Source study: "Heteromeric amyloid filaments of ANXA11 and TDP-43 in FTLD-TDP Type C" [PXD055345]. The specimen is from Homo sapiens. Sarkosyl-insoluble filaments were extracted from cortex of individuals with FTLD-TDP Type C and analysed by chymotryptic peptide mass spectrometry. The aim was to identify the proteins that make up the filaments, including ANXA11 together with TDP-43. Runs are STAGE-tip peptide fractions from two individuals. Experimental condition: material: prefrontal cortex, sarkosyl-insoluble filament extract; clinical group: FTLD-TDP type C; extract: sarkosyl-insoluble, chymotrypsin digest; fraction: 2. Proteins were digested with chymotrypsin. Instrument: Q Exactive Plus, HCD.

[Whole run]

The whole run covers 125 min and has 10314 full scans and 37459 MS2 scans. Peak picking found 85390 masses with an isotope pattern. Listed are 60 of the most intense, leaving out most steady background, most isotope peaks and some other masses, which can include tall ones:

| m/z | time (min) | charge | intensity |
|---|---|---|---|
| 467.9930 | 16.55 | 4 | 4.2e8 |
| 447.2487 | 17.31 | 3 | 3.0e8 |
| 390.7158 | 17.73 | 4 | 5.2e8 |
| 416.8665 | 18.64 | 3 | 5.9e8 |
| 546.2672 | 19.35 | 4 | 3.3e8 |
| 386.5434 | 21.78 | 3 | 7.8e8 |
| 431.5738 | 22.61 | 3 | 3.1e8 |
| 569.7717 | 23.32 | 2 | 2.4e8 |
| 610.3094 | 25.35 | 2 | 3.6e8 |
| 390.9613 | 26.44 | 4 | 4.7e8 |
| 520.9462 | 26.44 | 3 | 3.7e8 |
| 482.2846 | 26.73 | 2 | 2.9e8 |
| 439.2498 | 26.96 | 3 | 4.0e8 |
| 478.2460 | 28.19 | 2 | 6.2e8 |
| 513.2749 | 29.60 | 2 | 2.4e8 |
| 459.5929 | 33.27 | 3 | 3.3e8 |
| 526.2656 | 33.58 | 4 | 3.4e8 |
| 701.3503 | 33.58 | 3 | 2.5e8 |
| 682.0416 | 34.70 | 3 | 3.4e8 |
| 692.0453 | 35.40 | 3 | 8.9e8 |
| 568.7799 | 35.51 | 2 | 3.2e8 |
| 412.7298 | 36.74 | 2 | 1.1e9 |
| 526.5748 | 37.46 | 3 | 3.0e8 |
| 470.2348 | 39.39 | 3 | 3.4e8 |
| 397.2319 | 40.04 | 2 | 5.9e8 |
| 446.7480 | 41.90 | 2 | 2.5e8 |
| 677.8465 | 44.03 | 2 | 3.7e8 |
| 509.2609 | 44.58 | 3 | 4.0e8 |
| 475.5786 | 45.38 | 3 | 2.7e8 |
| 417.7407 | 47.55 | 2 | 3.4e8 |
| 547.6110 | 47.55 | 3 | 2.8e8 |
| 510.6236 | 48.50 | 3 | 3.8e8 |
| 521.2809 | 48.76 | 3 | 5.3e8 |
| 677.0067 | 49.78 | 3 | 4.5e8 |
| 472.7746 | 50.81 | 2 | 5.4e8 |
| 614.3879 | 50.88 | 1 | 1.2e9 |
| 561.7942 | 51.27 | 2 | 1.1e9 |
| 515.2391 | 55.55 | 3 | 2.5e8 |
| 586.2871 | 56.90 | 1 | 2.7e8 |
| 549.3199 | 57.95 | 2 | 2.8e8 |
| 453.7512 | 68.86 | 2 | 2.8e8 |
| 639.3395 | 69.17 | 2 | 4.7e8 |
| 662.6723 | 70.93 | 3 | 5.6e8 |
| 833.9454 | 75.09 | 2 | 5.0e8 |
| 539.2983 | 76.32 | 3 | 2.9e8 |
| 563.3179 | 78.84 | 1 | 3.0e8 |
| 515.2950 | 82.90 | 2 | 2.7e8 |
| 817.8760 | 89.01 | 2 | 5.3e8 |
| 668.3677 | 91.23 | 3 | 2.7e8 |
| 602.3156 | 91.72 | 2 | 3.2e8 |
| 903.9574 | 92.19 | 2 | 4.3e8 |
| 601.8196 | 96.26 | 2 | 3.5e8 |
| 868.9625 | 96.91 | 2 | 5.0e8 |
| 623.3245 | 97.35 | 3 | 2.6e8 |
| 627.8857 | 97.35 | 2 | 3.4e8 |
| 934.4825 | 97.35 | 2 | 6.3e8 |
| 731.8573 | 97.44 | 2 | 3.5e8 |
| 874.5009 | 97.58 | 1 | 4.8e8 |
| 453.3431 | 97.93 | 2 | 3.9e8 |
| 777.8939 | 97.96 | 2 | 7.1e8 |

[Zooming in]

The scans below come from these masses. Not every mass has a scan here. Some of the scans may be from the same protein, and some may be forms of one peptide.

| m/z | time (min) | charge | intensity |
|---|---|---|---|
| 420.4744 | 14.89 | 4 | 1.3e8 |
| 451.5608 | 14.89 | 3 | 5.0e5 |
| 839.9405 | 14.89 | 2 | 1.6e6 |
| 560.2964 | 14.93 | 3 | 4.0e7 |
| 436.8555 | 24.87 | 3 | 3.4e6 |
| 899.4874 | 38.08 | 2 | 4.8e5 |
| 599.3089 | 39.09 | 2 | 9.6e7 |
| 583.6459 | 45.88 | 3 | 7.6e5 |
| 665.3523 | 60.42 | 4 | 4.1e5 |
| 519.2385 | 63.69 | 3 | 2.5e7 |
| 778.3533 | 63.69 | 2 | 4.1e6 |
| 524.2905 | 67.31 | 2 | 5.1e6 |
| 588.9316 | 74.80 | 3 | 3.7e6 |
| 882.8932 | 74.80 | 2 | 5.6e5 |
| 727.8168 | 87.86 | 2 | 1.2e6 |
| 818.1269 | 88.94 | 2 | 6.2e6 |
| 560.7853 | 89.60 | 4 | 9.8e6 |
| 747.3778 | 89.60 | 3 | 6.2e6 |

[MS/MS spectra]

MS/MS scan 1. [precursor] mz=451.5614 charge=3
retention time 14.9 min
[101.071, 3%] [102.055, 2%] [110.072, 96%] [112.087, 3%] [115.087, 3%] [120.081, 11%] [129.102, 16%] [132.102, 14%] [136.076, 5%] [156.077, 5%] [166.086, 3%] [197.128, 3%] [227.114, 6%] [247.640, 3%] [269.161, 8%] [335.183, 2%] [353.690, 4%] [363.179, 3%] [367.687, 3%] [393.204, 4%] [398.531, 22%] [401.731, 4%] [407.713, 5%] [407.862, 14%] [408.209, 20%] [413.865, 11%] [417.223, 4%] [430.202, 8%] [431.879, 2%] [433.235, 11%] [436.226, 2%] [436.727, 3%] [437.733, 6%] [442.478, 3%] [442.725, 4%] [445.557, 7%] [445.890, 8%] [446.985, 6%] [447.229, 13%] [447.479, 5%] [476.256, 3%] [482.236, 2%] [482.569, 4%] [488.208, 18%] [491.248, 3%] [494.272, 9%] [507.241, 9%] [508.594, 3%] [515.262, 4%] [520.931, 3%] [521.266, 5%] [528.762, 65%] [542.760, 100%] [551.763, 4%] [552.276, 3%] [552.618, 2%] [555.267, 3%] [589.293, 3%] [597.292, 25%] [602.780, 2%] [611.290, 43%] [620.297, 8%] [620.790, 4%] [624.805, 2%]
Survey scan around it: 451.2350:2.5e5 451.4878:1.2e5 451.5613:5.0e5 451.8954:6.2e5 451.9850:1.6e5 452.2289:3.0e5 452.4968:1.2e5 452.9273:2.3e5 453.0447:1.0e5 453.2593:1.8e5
Ion assignments: 542.760 [b10++], 110.072 [Imm-H], 611.290 [b11++], 488.208 [b4+], 132.102 [y1+], 433.235 [y8++], 507.241 [b9++], 494.272 [y5+], 269.161 [y2+], 430.202 [b7++], 445.890 [precursor-H2O+++ isotope], 445.557 [precursor-H2O+++], 227.114 [b2-NH3+], 112.087 [Imm-R-NH3], 101.071 [Imm-Q], 555.267 [y10++], 247.640 [y5++], 363.179 [internal PGAH], 624.805 [y11-NH3++], 602.780 [b11-NH3++], 482.236 [y9-NH3++], 102.055 [Imm-E]
Candidate sequences:
#1 SREDSQRPGAHL	near certain
Protein: Heterogeneous nuclear ribonucleoprotein A1 (HNRNPA1, P09651) (or a close relative)

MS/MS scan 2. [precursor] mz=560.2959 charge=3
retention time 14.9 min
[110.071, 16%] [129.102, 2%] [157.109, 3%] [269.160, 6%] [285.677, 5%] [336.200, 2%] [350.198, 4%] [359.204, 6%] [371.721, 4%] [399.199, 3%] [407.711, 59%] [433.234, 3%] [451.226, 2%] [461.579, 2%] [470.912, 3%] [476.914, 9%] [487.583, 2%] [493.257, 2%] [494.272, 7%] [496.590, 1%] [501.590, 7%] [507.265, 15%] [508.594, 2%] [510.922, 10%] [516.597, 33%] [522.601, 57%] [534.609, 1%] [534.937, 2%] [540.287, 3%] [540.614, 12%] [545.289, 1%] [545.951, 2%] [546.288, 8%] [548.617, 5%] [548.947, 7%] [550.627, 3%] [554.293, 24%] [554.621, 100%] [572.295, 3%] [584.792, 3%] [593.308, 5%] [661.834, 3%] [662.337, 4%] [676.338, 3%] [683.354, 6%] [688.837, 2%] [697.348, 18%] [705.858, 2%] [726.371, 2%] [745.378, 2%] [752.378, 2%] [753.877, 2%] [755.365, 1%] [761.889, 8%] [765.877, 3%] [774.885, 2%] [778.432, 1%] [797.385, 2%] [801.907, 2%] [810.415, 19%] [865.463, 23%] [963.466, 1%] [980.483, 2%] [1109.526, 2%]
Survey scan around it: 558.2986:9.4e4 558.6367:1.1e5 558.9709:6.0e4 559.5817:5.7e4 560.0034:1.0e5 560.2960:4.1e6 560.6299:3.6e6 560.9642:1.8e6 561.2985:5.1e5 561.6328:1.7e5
Relative to scan 1, the neutral mass is about 326.20 Da heavier. Recurring here: scan 1's y2+, y5+ and y8++. Moved by the same mass, divided by the ion's charge: that scan's b7++ to 593.308 (b10++ here), b10++ to 705.858 (b13++ here).
Ion assignments: 554.621 [precursor-NH3+++], 407.711 [b7++], 554.293 [precursor-H2O+++], 865.463 [y8+], 697.348 [b13-NH3++], 110.071 [Imm-H], 761.889 [y14++], 494.272 [y5+], 269.160 [y2+], 285.677 [b5++], 593.308 [b10++], 350.198 [b6++], 662.337 [b12-NH3++ isotope], 661.834 [b12-NH3++], 584.792 [b10-NH3++], 765.877 [b14-NH3++], 399.199 [b7-NH3++], 433.234 [y8++], 980.483 [y9+], 705.858 [b13++], 1109.526 [y10+], 726.371 [y13++], 797.385 [b7-NH3+], 451.226 [b8++], 778.432 [y7+], 963.466 [y9-NH3+]
Candidate sequences:
#1 RAVSREDSQRPGAHL	near certain
Protein: Heterogeneous nuclear ribonucleoprotein A1 (HNRNPA1, P09651) (or a close relative)

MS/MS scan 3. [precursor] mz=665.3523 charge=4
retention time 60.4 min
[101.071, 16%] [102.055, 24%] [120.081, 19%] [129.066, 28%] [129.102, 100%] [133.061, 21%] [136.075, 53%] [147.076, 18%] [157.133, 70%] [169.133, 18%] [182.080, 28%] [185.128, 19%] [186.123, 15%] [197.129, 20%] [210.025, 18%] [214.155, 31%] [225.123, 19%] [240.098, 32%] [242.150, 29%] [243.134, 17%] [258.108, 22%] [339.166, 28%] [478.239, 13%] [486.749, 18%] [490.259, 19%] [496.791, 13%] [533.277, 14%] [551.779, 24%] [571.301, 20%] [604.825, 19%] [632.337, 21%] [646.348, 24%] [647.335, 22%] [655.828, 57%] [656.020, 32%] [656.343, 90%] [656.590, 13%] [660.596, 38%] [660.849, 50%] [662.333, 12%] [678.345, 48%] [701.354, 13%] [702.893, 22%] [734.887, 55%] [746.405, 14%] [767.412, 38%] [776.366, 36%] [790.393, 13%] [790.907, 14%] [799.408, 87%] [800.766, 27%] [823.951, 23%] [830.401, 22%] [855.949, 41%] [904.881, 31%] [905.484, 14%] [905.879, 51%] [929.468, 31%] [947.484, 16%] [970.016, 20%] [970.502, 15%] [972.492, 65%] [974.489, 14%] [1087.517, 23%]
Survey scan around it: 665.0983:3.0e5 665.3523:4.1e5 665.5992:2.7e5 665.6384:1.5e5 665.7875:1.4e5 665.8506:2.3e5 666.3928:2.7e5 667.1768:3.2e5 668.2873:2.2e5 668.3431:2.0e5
Ion assignments: 799.408 [y14++], 734.887 [y13++], 136.075 [Imm-Y], 660.849 [precursor-H2O++++ isotope], 678.345 [y12++], 855.949 [y15++], 767.412 [y14-CH4SO++], 660.596 [precursor-H2O++++], 240.098 [b2-H2O+], 929.468 [b8-H2O+], 800.766 [y21+++], 102.055 [a1+], 646.348 [y12-CH4SO++], 823.951 [y15-CH4SO++], 258.108 [b2+], 830.401 [b7-H2O+], 604.825 [y11++], 120.081 [Imm-F], 490.259 [y13+++], 101.071 [Imm-Q], 947.484 [b8+], 746.405 [y20+++], 905.484 [y16++], 533.277 [y14+++], 496.791 [y9++], 701.354 [b6-H2O+]
Candidate sequences:
#1 EQYGKIEVIEIM[Oxidation]TDRGSGKKRGF picked at isotope +1	very likely
Protein: Heterogeneous nuclear ribonucleoprotein A1 (HNRNPA1, P09651) (or a close relative)

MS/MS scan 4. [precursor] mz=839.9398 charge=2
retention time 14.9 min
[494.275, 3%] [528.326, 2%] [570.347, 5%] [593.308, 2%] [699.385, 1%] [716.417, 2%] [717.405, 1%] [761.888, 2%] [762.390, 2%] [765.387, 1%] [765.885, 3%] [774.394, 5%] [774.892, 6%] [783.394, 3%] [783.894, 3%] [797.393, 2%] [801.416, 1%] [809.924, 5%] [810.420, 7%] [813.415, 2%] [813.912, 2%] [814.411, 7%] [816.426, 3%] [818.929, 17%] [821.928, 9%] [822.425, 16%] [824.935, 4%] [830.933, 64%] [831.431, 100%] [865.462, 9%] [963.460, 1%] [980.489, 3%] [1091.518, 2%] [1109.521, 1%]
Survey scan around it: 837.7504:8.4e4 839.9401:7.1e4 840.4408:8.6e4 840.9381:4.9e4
The same neutral mass as scan 2, in a different charge state and at about the same time. Recurring here: scan 2's b10++, y5+, y8+, y9+, y10+ and y14++.
Ion assignments: 831.431 [precursor-NH3++], 830.933 [precursor-H2O++], 865.462 [y8+], 814.411 [b7+], 774.892 [b14++ isotope], 774.394 [b14++], 570.347 [b5+], 980.489 [y9+], 494.275 [y5+], 765.885 [b14-NH3++], 762.390 [y14++ isotope], 797.393 [b7-NH3+], 761.888 [y14++], 1091.518 [y10-H2O+], 593.308 [b10++], 765.387 [b14-H2O++], 699.385 [b6+], 1109.521 [y10+], 963.460 [y9-NH3+]
Candidate sequences:
#1 RAVSREDSQRPGAHL	very likely
Protein: Heterogeneous nuclear ribonucleoprotein A1 (HNRNPA1, P09651) (or a close relative)

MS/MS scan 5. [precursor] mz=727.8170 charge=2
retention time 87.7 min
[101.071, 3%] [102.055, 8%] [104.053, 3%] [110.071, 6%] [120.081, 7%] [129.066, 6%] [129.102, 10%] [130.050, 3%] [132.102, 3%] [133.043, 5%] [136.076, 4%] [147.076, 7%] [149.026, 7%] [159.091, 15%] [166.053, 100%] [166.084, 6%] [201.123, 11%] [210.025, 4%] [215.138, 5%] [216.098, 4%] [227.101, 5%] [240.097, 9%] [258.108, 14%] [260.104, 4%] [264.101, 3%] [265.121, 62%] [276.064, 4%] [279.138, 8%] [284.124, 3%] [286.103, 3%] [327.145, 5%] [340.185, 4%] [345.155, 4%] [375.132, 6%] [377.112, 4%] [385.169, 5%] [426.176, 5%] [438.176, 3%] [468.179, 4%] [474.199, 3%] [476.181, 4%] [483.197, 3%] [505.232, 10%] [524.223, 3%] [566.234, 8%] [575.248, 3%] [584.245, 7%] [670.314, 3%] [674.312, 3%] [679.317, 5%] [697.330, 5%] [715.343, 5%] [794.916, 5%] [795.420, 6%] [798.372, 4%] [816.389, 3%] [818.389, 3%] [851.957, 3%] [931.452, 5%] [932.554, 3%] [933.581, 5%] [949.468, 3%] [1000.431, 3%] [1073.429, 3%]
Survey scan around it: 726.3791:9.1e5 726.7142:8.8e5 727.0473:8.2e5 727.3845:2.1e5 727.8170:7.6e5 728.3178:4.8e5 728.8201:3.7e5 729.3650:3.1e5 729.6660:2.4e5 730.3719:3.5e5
Ion assignments: 166.053 [y1+], 265.121 [y2+], 159.091 [Imm-W], 258.108 [b2+], 201.123 [y2-CH4SO+], 240.097 [b2-H2O+], 102.055 [a1+], 584.245 [b5-H2O+], 375.132 [internal DC[Carbamidomethyl]V], 133.043 [Imm-C(cam)], 327.145 [internal WGT-H2O], 426.176 [b3-H2O+], 715.343 [b6+], 215.138 [internal TL], 697.330 [b6-H2O+], 798.372 [b7-H2O+], 476.181 [internal TDC[Carbamidomethyl]V], 345.155 [internal WGT], 276.064 [internal DC[Carbamidomethyl]], 377.112 [internal TDC[Carbamidomethyl]], 260.104 [internal C[Carbamidomethyl]V], 1073.429 [b9-H2O+], 104.053 [Imm-M], 483.197 [b4-H2O+], 816.389 [b7+], 101.071 [Imm-Q], 474.199 [internal DC[Carbamidomethyl]VV], 575.248 [y5-CH4SO+], 524.223 [y4+]
Candidate sequences:
#1 EQWGTLTDC[Carbamidomethyl]VVM[Oxidation]	near certain
Protein: Heterogeneous nuclear ribonucleoprotein A1 (HNRNPA1, P09651) (or a close relative)

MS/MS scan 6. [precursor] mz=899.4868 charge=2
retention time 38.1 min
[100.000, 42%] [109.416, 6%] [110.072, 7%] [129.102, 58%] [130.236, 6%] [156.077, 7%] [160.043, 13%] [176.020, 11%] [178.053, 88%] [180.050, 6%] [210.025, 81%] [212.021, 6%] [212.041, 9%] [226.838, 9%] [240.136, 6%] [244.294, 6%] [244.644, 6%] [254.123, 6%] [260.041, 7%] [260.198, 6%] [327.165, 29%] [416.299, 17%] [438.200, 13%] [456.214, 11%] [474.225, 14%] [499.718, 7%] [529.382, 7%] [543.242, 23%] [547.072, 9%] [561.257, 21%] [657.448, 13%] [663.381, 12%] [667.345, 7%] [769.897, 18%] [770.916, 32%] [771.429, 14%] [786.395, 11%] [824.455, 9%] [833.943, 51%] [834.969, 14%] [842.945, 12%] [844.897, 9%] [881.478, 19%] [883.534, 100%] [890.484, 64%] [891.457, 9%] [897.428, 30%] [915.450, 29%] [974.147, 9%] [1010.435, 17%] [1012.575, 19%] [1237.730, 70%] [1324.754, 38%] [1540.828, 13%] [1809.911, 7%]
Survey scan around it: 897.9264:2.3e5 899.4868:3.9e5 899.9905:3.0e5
Ion assignments: 883.534 [y7+], 1237.730 [y10+], 890.484 [precursor-H2O++], 833.943 [b14++], 1324.754 [y11+], 770.916 [y13++], 897.428 [b8-H2O+], 327.165 [b3-H2O+], 915.450 [b8+], 543.242 [b5-H2O+], 561.257 [b5+], 1012.575 [y8+], 769.897 [b13++], 416.299 [y3+], 474.225 [b4+], 834.969 [y14++], 657.448 [y5+], 1540.828 [y13+], 786.395 [b7+], 456.214 [b4-H2O+], 529.382 [y4+], 260.198 [y2+], 240.136 [b2-H2O+]
Candidate sequences:
#1 [Acetyl]-SKSESPKEPEQLRKL	near certain
Protein: Heterogeneous nuclear ribonucleoprotein A1 (HNRNPA1, P09651) (or a close relative)

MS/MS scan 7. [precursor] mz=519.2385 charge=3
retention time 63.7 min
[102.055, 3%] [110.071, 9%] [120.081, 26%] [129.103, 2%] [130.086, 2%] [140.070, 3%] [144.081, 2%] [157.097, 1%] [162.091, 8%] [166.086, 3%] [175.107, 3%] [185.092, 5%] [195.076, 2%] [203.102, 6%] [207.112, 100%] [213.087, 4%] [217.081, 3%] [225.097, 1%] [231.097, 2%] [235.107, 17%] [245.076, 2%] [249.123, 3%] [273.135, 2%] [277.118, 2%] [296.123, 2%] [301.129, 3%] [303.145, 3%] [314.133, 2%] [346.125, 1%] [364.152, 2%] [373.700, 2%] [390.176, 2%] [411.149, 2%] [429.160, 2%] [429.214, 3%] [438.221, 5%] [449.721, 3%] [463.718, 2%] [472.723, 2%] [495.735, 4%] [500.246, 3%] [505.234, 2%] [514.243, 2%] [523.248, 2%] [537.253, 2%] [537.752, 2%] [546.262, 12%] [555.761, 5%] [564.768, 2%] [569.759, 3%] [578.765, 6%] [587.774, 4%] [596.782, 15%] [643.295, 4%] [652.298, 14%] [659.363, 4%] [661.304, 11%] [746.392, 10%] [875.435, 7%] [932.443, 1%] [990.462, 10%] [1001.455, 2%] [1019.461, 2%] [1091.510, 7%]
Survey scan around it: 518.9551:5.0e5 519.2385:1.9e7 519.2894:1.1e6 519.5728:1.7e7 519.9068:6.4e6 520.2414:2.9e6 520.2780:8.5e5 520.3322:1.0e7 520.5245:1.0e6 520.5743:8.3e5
Ion assignments: 207.112 [a2+], 120.081 [Imm-F], 235.107 [b2+], 596.782 [y10++], 652.298 [y11-H2O++], 546.262 [y9++], 661.304 [y11++], 990.462 [y8+], 746.392 [y6+], 110.071 [Imm-H], 875.435 [y7+], 1091.510 [y9+], 203.102 [internal TT], 185.092 [internal TT-H2O], 438.221 [y7++], 495.735 [y8++], 213.087 [internal ET-H2O], 659.363 [y5+], 587.774 [y10-H2O++], 175.107 [internal TT-CO], 249.123 [internal FE-CO], 303.145 [y2+], 102.055 [Imm-E], 217.081 [internal TD], 166.086 [y1+], 429.214 [y7-H2O++], 390.176 [y3+], 231.097 [internal ET], 277.118 [internal FE], 373.700 [y6++], 245.076 [internal DE], 537.253 [y9-H2O++], 364.152 [b3+], 346.125 [internal TDE], 225.097 [internal SH]
Candidate sequences:
#1 SFETTDESLRSHF	near certain
Protein: Heterogeneous nuclear ribonucleoprotein A1 (HNRNPA1, P09651) (or a close relative)

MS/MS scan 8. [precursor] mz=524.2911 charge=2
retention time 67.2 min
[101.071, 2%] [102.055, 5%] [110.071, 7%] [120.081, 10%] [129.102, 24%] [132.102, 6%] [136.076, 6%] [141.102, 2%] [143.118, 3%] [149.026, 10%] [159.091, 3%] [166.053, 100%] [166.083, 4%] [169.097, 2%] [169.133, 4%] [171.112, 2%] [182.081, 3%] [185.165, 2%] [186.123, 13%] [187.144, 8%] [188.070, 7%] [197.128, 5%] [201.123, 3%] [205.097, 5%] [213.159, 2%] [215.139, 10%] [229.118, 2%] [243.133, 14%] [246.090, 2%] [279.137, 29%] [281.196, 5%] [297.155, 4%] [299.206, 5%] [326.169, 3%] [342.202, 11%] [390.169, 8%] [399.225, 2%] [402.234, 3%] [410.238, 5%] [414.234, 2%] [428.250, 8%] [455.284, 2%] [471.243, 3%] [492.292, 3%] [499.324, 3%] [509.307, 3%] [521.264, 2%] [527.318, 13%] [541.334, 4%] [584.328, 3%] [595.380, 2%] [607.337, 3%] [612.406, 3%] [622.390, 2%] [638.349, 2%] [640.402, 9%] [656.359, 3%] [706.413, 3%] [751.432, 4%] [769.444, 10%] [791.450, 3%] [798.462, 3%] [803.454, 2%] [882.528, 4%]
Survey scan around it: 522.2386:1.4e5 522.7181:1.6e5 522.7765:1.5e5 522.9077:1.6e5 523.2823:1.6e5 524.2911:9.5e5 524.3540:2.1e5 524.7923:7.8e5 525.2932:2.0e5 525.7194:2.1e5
Ion assignments: 166.053 [y1+], 279.137 [y2+], 243.133 [internal IE], 186.123 [b2+], 527.318 [b5+], 342.202 [internal IEV], 215.139 [y2-CH4SO+], 769.444 [b7+], 640.402 [b6+], 390.169 [y3-H2O+], 428.250 [b4+], 299.206 [b3+], 281.196 [b3-H2O+], 410.238 [b4-H2O+], 102.055 [Imm-E], 882.528 [b8+], 751.432 [b7-H2O+], 612.406 [a6+], 509.307 [b5-H2O+], 492.292 [precursor-CH4SO++], 471.243 [internal EVIE], 499.324 [a5+], 201.123 [internal EV-CO], 798.462 [y7-CH4SO+], 169.097 [b2-NH3+], 229.118 [internal EV], 185.165 [internal VI-CO], 455.284 [internal IEVI], 213.159 [internal VI], 622.390 [b6-H2O+], 521.264 [y4+]
Candidate sequences:
#1 GKIEVIEIM[Oxidation]	near certain
Protein: Heterogeneous nuclear ribonucleoprotein A1 (HNRNPA1, P09651) (or a close relative)

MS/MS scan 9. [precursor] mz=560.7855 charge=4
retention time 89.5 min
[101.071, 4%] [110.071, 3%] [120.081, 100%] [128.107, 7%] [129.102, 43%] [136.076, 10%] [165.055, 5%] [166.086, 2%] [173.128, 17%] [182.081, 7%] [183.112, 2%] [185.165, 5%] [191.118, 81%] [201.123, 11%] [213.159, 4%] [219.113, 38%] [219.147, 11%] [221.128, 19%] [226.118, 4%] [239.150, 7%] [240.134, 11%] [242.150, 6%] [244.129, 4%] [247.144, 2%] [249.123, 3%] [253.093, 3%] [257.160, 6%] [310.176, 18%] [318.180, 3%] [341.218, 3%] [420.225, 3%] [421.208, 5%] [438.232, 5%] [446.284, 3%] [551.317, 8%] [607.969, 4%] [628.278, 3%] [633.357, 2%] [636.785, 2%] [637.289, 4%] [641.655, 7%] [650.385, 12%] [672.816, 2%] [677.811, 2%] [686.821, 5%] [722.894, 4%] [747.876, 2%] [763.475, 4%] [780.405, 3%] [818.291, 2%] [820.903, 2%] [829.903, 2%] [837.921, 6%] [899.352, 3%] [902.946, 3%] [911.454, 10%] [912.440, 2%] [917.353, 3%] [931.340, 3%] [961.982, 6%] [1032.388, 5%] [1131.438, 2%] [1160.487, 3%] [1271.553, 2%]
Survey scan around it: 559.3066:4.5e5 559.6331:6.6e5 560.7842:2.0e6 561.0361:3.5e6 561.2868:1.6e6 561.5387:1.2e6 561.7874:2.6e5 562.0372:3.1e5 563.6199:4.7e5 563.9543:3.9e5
Ion assignments: 120.081 [Imm-F], 191.118 [a2+], 219.113 [b2+], 221.128 [internal TF-CO], 310.176 [y2+], 173.128 [internal VT-CO], 650.385 [y5+], 219.147 [internal FV-CO], 201.123 [internal VT], 911.454 [y15++], 136.076 [Imm-Y], 551.317 [y4+], 641.655 [y16+++], 182.081 [y1+], 837.921 [y14++], 242.150 [internal IQ], 961.982 [y16++], 257.160 [internal QK], 421.208 [y3-NH3+], 185.165 [internal IV-CO], 438.232 [y3+], 213.159 [internal IV], 607.969 [y15+++], 244.129 [internal DK], 763.475 [y6+], 101.071 [Imm-Q], 722.894 [y12++], 249.123 [internal TF], 420.225 [y3-H2O+], 341.218 [internal VIQ], 318.180 [b3+], 446.284 [y7++], 110.071 [Imm-H], 902.946 [y15-NH3++], 780.405 [y13++], 253.093 [internal DH], 247.144 [internal FV], 633.357 [y5-NH3+], 183.112 [internal VT-H2O]
Candidate sequences:
#1 AFVTFDDHDSVDKIVIQKY	near certain
Protein: Heterogeneous nuclear ribonucleoprotein A1 (HNRNPA1, P09651) (or a close relative)

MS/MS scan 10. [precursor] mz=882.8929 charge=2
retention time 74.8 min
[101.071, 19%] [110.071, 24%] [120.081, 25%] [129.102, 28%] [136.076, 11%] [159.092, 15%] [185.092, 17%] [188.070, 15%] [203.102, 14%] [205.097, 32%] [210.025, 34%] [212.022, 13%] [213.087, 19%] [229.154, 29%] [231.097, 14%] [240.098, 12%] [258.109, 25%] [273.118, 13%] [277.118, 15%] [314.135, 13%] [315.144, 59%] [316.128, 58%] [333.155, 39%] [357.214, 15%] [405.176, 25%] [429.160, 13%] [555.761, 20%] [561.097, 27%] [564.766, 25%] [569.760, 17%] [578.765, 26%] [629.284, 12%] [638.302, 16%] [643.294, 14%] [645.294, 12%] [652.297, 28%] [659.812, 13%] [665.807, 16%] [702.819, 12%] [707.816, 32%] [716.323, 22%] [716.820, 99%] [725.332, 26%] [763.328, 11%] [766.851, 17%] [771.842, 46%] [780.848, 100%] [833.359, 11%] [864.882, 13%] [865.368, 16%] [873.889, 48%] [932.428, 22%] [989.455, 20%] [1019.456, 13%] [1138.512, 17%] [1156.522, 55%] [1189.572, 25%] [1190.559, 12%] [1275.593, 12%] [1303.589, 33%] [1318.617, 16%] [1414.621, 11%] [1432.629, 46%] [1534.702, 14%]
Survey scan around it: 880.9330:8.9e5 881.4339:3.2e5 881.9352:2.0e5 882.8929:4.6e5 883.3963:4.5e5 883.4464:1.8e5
Ion assignments: 780.848 [b13++], 716.820 [b12++], 315.144 [y2-H2O+], 316.128 [y2-NH3+], 1156.522 [b10+], 873.889 [precursor-H2O++], 771.842 [b13-H2O++], 1432.629 [b12+], 333.155 [y2+], 1303.589 [b11+], 205.097 [y1+], 707.816 [b12-H2O++], 652.297 [b11++], 578.765 [b10++], 1189.572 [y9+], 120.081 [Imm-F], 258.109 [internal EQ], 405.176 [internal FEQ], 110.071 [Imm-H], 932.428 [b8+], 989.455 [y7+], 101.071 [Imm-Q], 213.087 [b2-H2O+], 1138.512 [b10-H2O+], 569.760 [b10-H2O++], 1318.617 [y10+], 277.118 [internal FE], 159.092 [Imm-W], 1534.702 [y12+], 643.294 [b11-H2O++], 203.102 [a2+], 231.097 [b2+], 1019.456 [b9+], 659.812 [y10++], 429.160 [b4-H2O+], 314.135 [b3-H2O+], 240.098 [internal EQ-H2O], 1275.593 [a11+], 833.359 [y6+], 1414.621 [b12-H2O+]
Candidate sequences:
#1 ETTDESLRSHFEQW	near certain
Protein: Heterogeneous nuclear ribonucleoprotein A1 (HNRNPA1, P09651) (or a close relative)

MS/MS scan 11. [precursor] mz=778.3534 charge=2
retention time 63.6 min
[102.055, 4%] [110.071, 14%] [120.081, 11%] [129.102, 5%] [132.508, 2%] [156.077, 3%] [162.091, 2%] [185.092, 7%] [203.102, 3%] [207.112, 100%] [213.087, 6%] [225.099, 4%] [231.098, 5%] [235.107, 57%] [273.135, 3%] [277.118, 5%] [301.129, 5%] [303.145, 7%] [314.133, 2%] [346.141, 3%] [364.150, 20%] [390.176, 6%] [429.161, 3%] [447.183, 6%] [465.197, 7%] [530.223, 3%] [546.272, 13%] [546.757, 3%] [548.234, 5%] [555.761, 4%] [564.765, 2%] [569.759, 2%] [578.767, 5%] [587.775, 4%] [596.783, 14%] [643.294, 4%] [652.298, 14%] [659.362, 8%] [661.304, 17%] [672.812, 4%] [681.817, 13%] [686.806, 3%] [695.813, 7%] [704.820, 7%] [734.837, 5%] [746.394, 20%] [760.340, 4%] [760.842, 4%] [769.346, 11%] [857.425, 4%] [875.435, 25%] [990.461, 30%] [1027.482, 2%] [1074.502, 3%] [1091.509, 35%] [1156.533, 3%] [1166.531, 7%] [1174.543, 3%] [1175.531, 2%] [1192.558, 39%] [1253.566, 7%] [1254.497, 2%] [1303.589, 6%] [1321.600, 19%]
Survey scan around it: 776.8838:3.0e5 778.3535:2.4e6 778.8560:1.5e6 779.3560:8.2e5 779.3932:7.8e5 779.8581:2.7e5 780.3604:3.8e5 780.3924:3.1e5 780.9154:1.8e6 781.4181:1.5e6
The same neutral mass as scan 7, in a different charge state and at about the same time. Recurring here: scan 7's y3+, y5+, y6+, y7+, y8+, y9+, y10++ and y11++.
Ion assignments: 207.112 [a2+], 235.107 [b2+], 1192.558 [y10+], 1091.509 [y9+], 990.461 [y8+], 875.435 [y7+], 364.150 [b3+], 746.394 [y6+], 1321.600 [y11+], 661.304 [y11++], 596.783 [y10++], 110.071 [Imm-H], 652.298 [y11-H2O++], 546.272 [y4+], 120.081 [Imm-F], 769.346 [precursor-H2O++], 659.362 [y5+], 303.145 [y2+], 1166.531 [b10+], 465.197 [b4+], 185.092 [internal TT-H2O], 1253.566 [b11+], 695.813 [b12++], 390.176 [y3+], 447.183 [b4-H2O+], 1303.589 [y11-H2O+], 213.087 [internal ET-H2O], 277.118 [internal FE], 231.098 [internal ET], 548.234 [b5-H2O+], 734.837 [y12++], 857.425 [y7-H2O+], 587.775 [y10-H2O++], 102.055 [Imm-E], 225.099 [internal SH], 1174.543 [y10-H2O+], 686.806 [b12-H2O++], 203.102 [internal TT], 346.141 [b3-H2O+], 1175.531 [y10-NH3+]
Candidate sequences:
#1 SFETTDESLRSHF	near certain
Protein: Heterogeneous nuclear ribonucleoprotein A1 (HNRNPA1, P09651) (or a close relative)

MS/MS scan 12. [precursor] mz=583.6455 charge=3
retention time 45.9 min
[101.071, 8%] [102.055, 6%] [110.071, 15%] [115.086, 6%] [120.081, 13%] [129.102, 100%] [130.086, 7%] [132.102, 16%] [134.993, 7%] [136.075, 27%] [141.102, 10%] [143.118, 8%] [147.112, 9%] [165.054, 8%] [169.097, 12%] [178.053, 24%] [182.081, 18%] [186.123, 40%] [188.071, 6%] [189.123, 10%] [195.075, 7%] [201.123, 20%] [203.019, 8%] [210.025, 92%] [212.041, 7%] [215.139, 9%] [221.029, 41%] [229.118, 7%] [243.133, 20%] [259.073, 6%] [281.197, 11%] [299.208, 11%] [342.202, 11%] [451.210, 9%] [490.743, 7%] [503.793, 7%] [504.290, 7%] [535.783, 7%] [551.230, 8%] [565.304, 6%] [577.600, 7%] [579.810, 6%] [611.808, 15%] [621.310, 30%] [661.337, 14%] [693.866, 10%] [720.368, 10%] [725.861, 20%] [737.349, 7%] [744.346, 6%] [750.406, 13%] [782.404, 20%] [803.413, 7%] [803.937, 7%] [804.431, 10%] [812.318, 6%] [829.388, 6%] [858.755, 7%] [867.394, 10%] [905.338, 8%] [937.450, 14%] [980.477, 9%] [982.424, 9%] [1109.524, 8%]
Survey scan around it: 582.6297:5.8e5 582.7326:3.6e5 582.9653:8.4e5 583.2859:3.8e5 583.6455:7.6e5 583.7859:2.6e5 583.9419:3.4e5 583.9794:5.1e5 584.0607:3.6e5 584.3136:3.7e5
Against scan 8, this peptide measures about 701.35 Da heavier. Shared peaks include scan 8's b2+ and b3+. Moved by the same mass: scan 8's y1+ to 867.394 (y8+ here), y2+ to 980.477 (y9+ here).
Ion assignments: 129.102 [y1-H2O+], 186.123 [b2+], 725.861 [y13++], 782.404 [y14++], 611.808 [y11++], 661.337 [y12++], 750.406 [y14-CH4SO++], 169.097 [b2-NH3+], 342.202 [internal IEV], 281.197 [b3-H2O+], 299.208 [b3+], 141.102 [b3-H2O++], 693.866 [y13-CH4SO++], 720.368 [y7+], 867.394 [y8+], 147.112 [y1+], 980.477 [y9+], 1109.524 [y10+], 504.290 [y5+], 130.086 [y1-NH3+], 490.743 [y9++], 102.055 [Imm-E], 579.810 [y11-CH4SO++]
Candidate sequences:
#1 GKIEVIEIM[Oxidation]TDRGSGK	near certain
Protein: Heterogeneous nuclear ribonucleoprotein A1 (HNRNPA1, P09651) (or a close relative)

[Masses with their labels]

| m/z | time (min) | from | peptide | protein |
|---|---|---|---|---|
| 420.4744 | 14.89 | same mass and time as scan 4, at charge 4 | RAVSREDSQRPGAHL | HNRNPA1 (or a close relative) |
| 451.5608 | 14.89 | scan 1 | SREDSQRPGAHL | HNRNPA1 (or a close relative) |
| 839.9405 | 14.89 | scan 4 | RAVSREDSQRPGAHL | HNRNPA1 (or a close relative) |
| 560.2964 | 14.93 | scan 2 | RAVSREDSQRPGAHL | HNRNPA1 (or a close relative) |
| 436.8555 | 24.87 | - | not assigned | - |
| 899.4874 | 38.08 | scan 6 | [Acetyl]-SKSESPKEPEQLRKL | HNRNPA1 (or a close relative) |
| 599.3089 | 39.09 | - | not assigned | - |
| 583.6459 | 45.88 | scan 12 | GKIEVIEIM[Oxidation]TDRGSGK | HNRNPA1 (or a close relative) |
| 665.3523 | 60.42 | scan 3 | EQYGKIEVIEIM[Oxidation]TDRGSGKKRGF picked at isotope +1 | HNRNPA1 (or a close relative) |
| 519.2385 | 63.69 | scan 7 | SFETTDESLRSHF | HNRNPA1 (or a close relative) |
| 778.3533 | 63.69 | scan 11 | SFETTDESLRSHF | HNRNPA1 (or a close relative) |
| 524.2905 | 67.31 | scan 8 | GKIEVIEIM[Oxidation] | HNRNPA1 (or a close relative) |
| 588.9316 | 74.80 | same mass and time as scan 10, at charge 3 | ETTDESLRSHFEQW | HNRNPA1 (or a close relative) |
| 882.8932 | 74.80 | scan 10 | ETTDESLRSHFEQW | HNRNPA1 (or a close relative) |
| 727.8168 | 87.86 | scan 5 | EQWGTLTDC[Carbamidomethyl]VVM[Oxidation] | HNRNPA1 (or a close relative) |
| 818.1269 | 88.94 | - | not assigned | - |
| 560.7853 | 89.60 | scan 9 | AFVTFDDHDSVDKIVIQKY | HNRNPA1 (or a close relative) |
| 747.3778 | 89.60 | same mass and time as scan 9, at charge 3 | AFVTFDDHDSVDKIVIQKY | HNRNPA1 (or a close relative) |

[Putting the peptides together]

- Scans 1, 2, 3, 4, 5, 6, 7, 8, 9, 10, 11 and 12: 10 peptides of Heterogeneous nuclear ribonucleoprotein A1 (HNRNPA1, P09651). These scans cover residues 2-16, 22-46, 88-102 and 126-167 of its 372 residues. Each could also come from a close relative.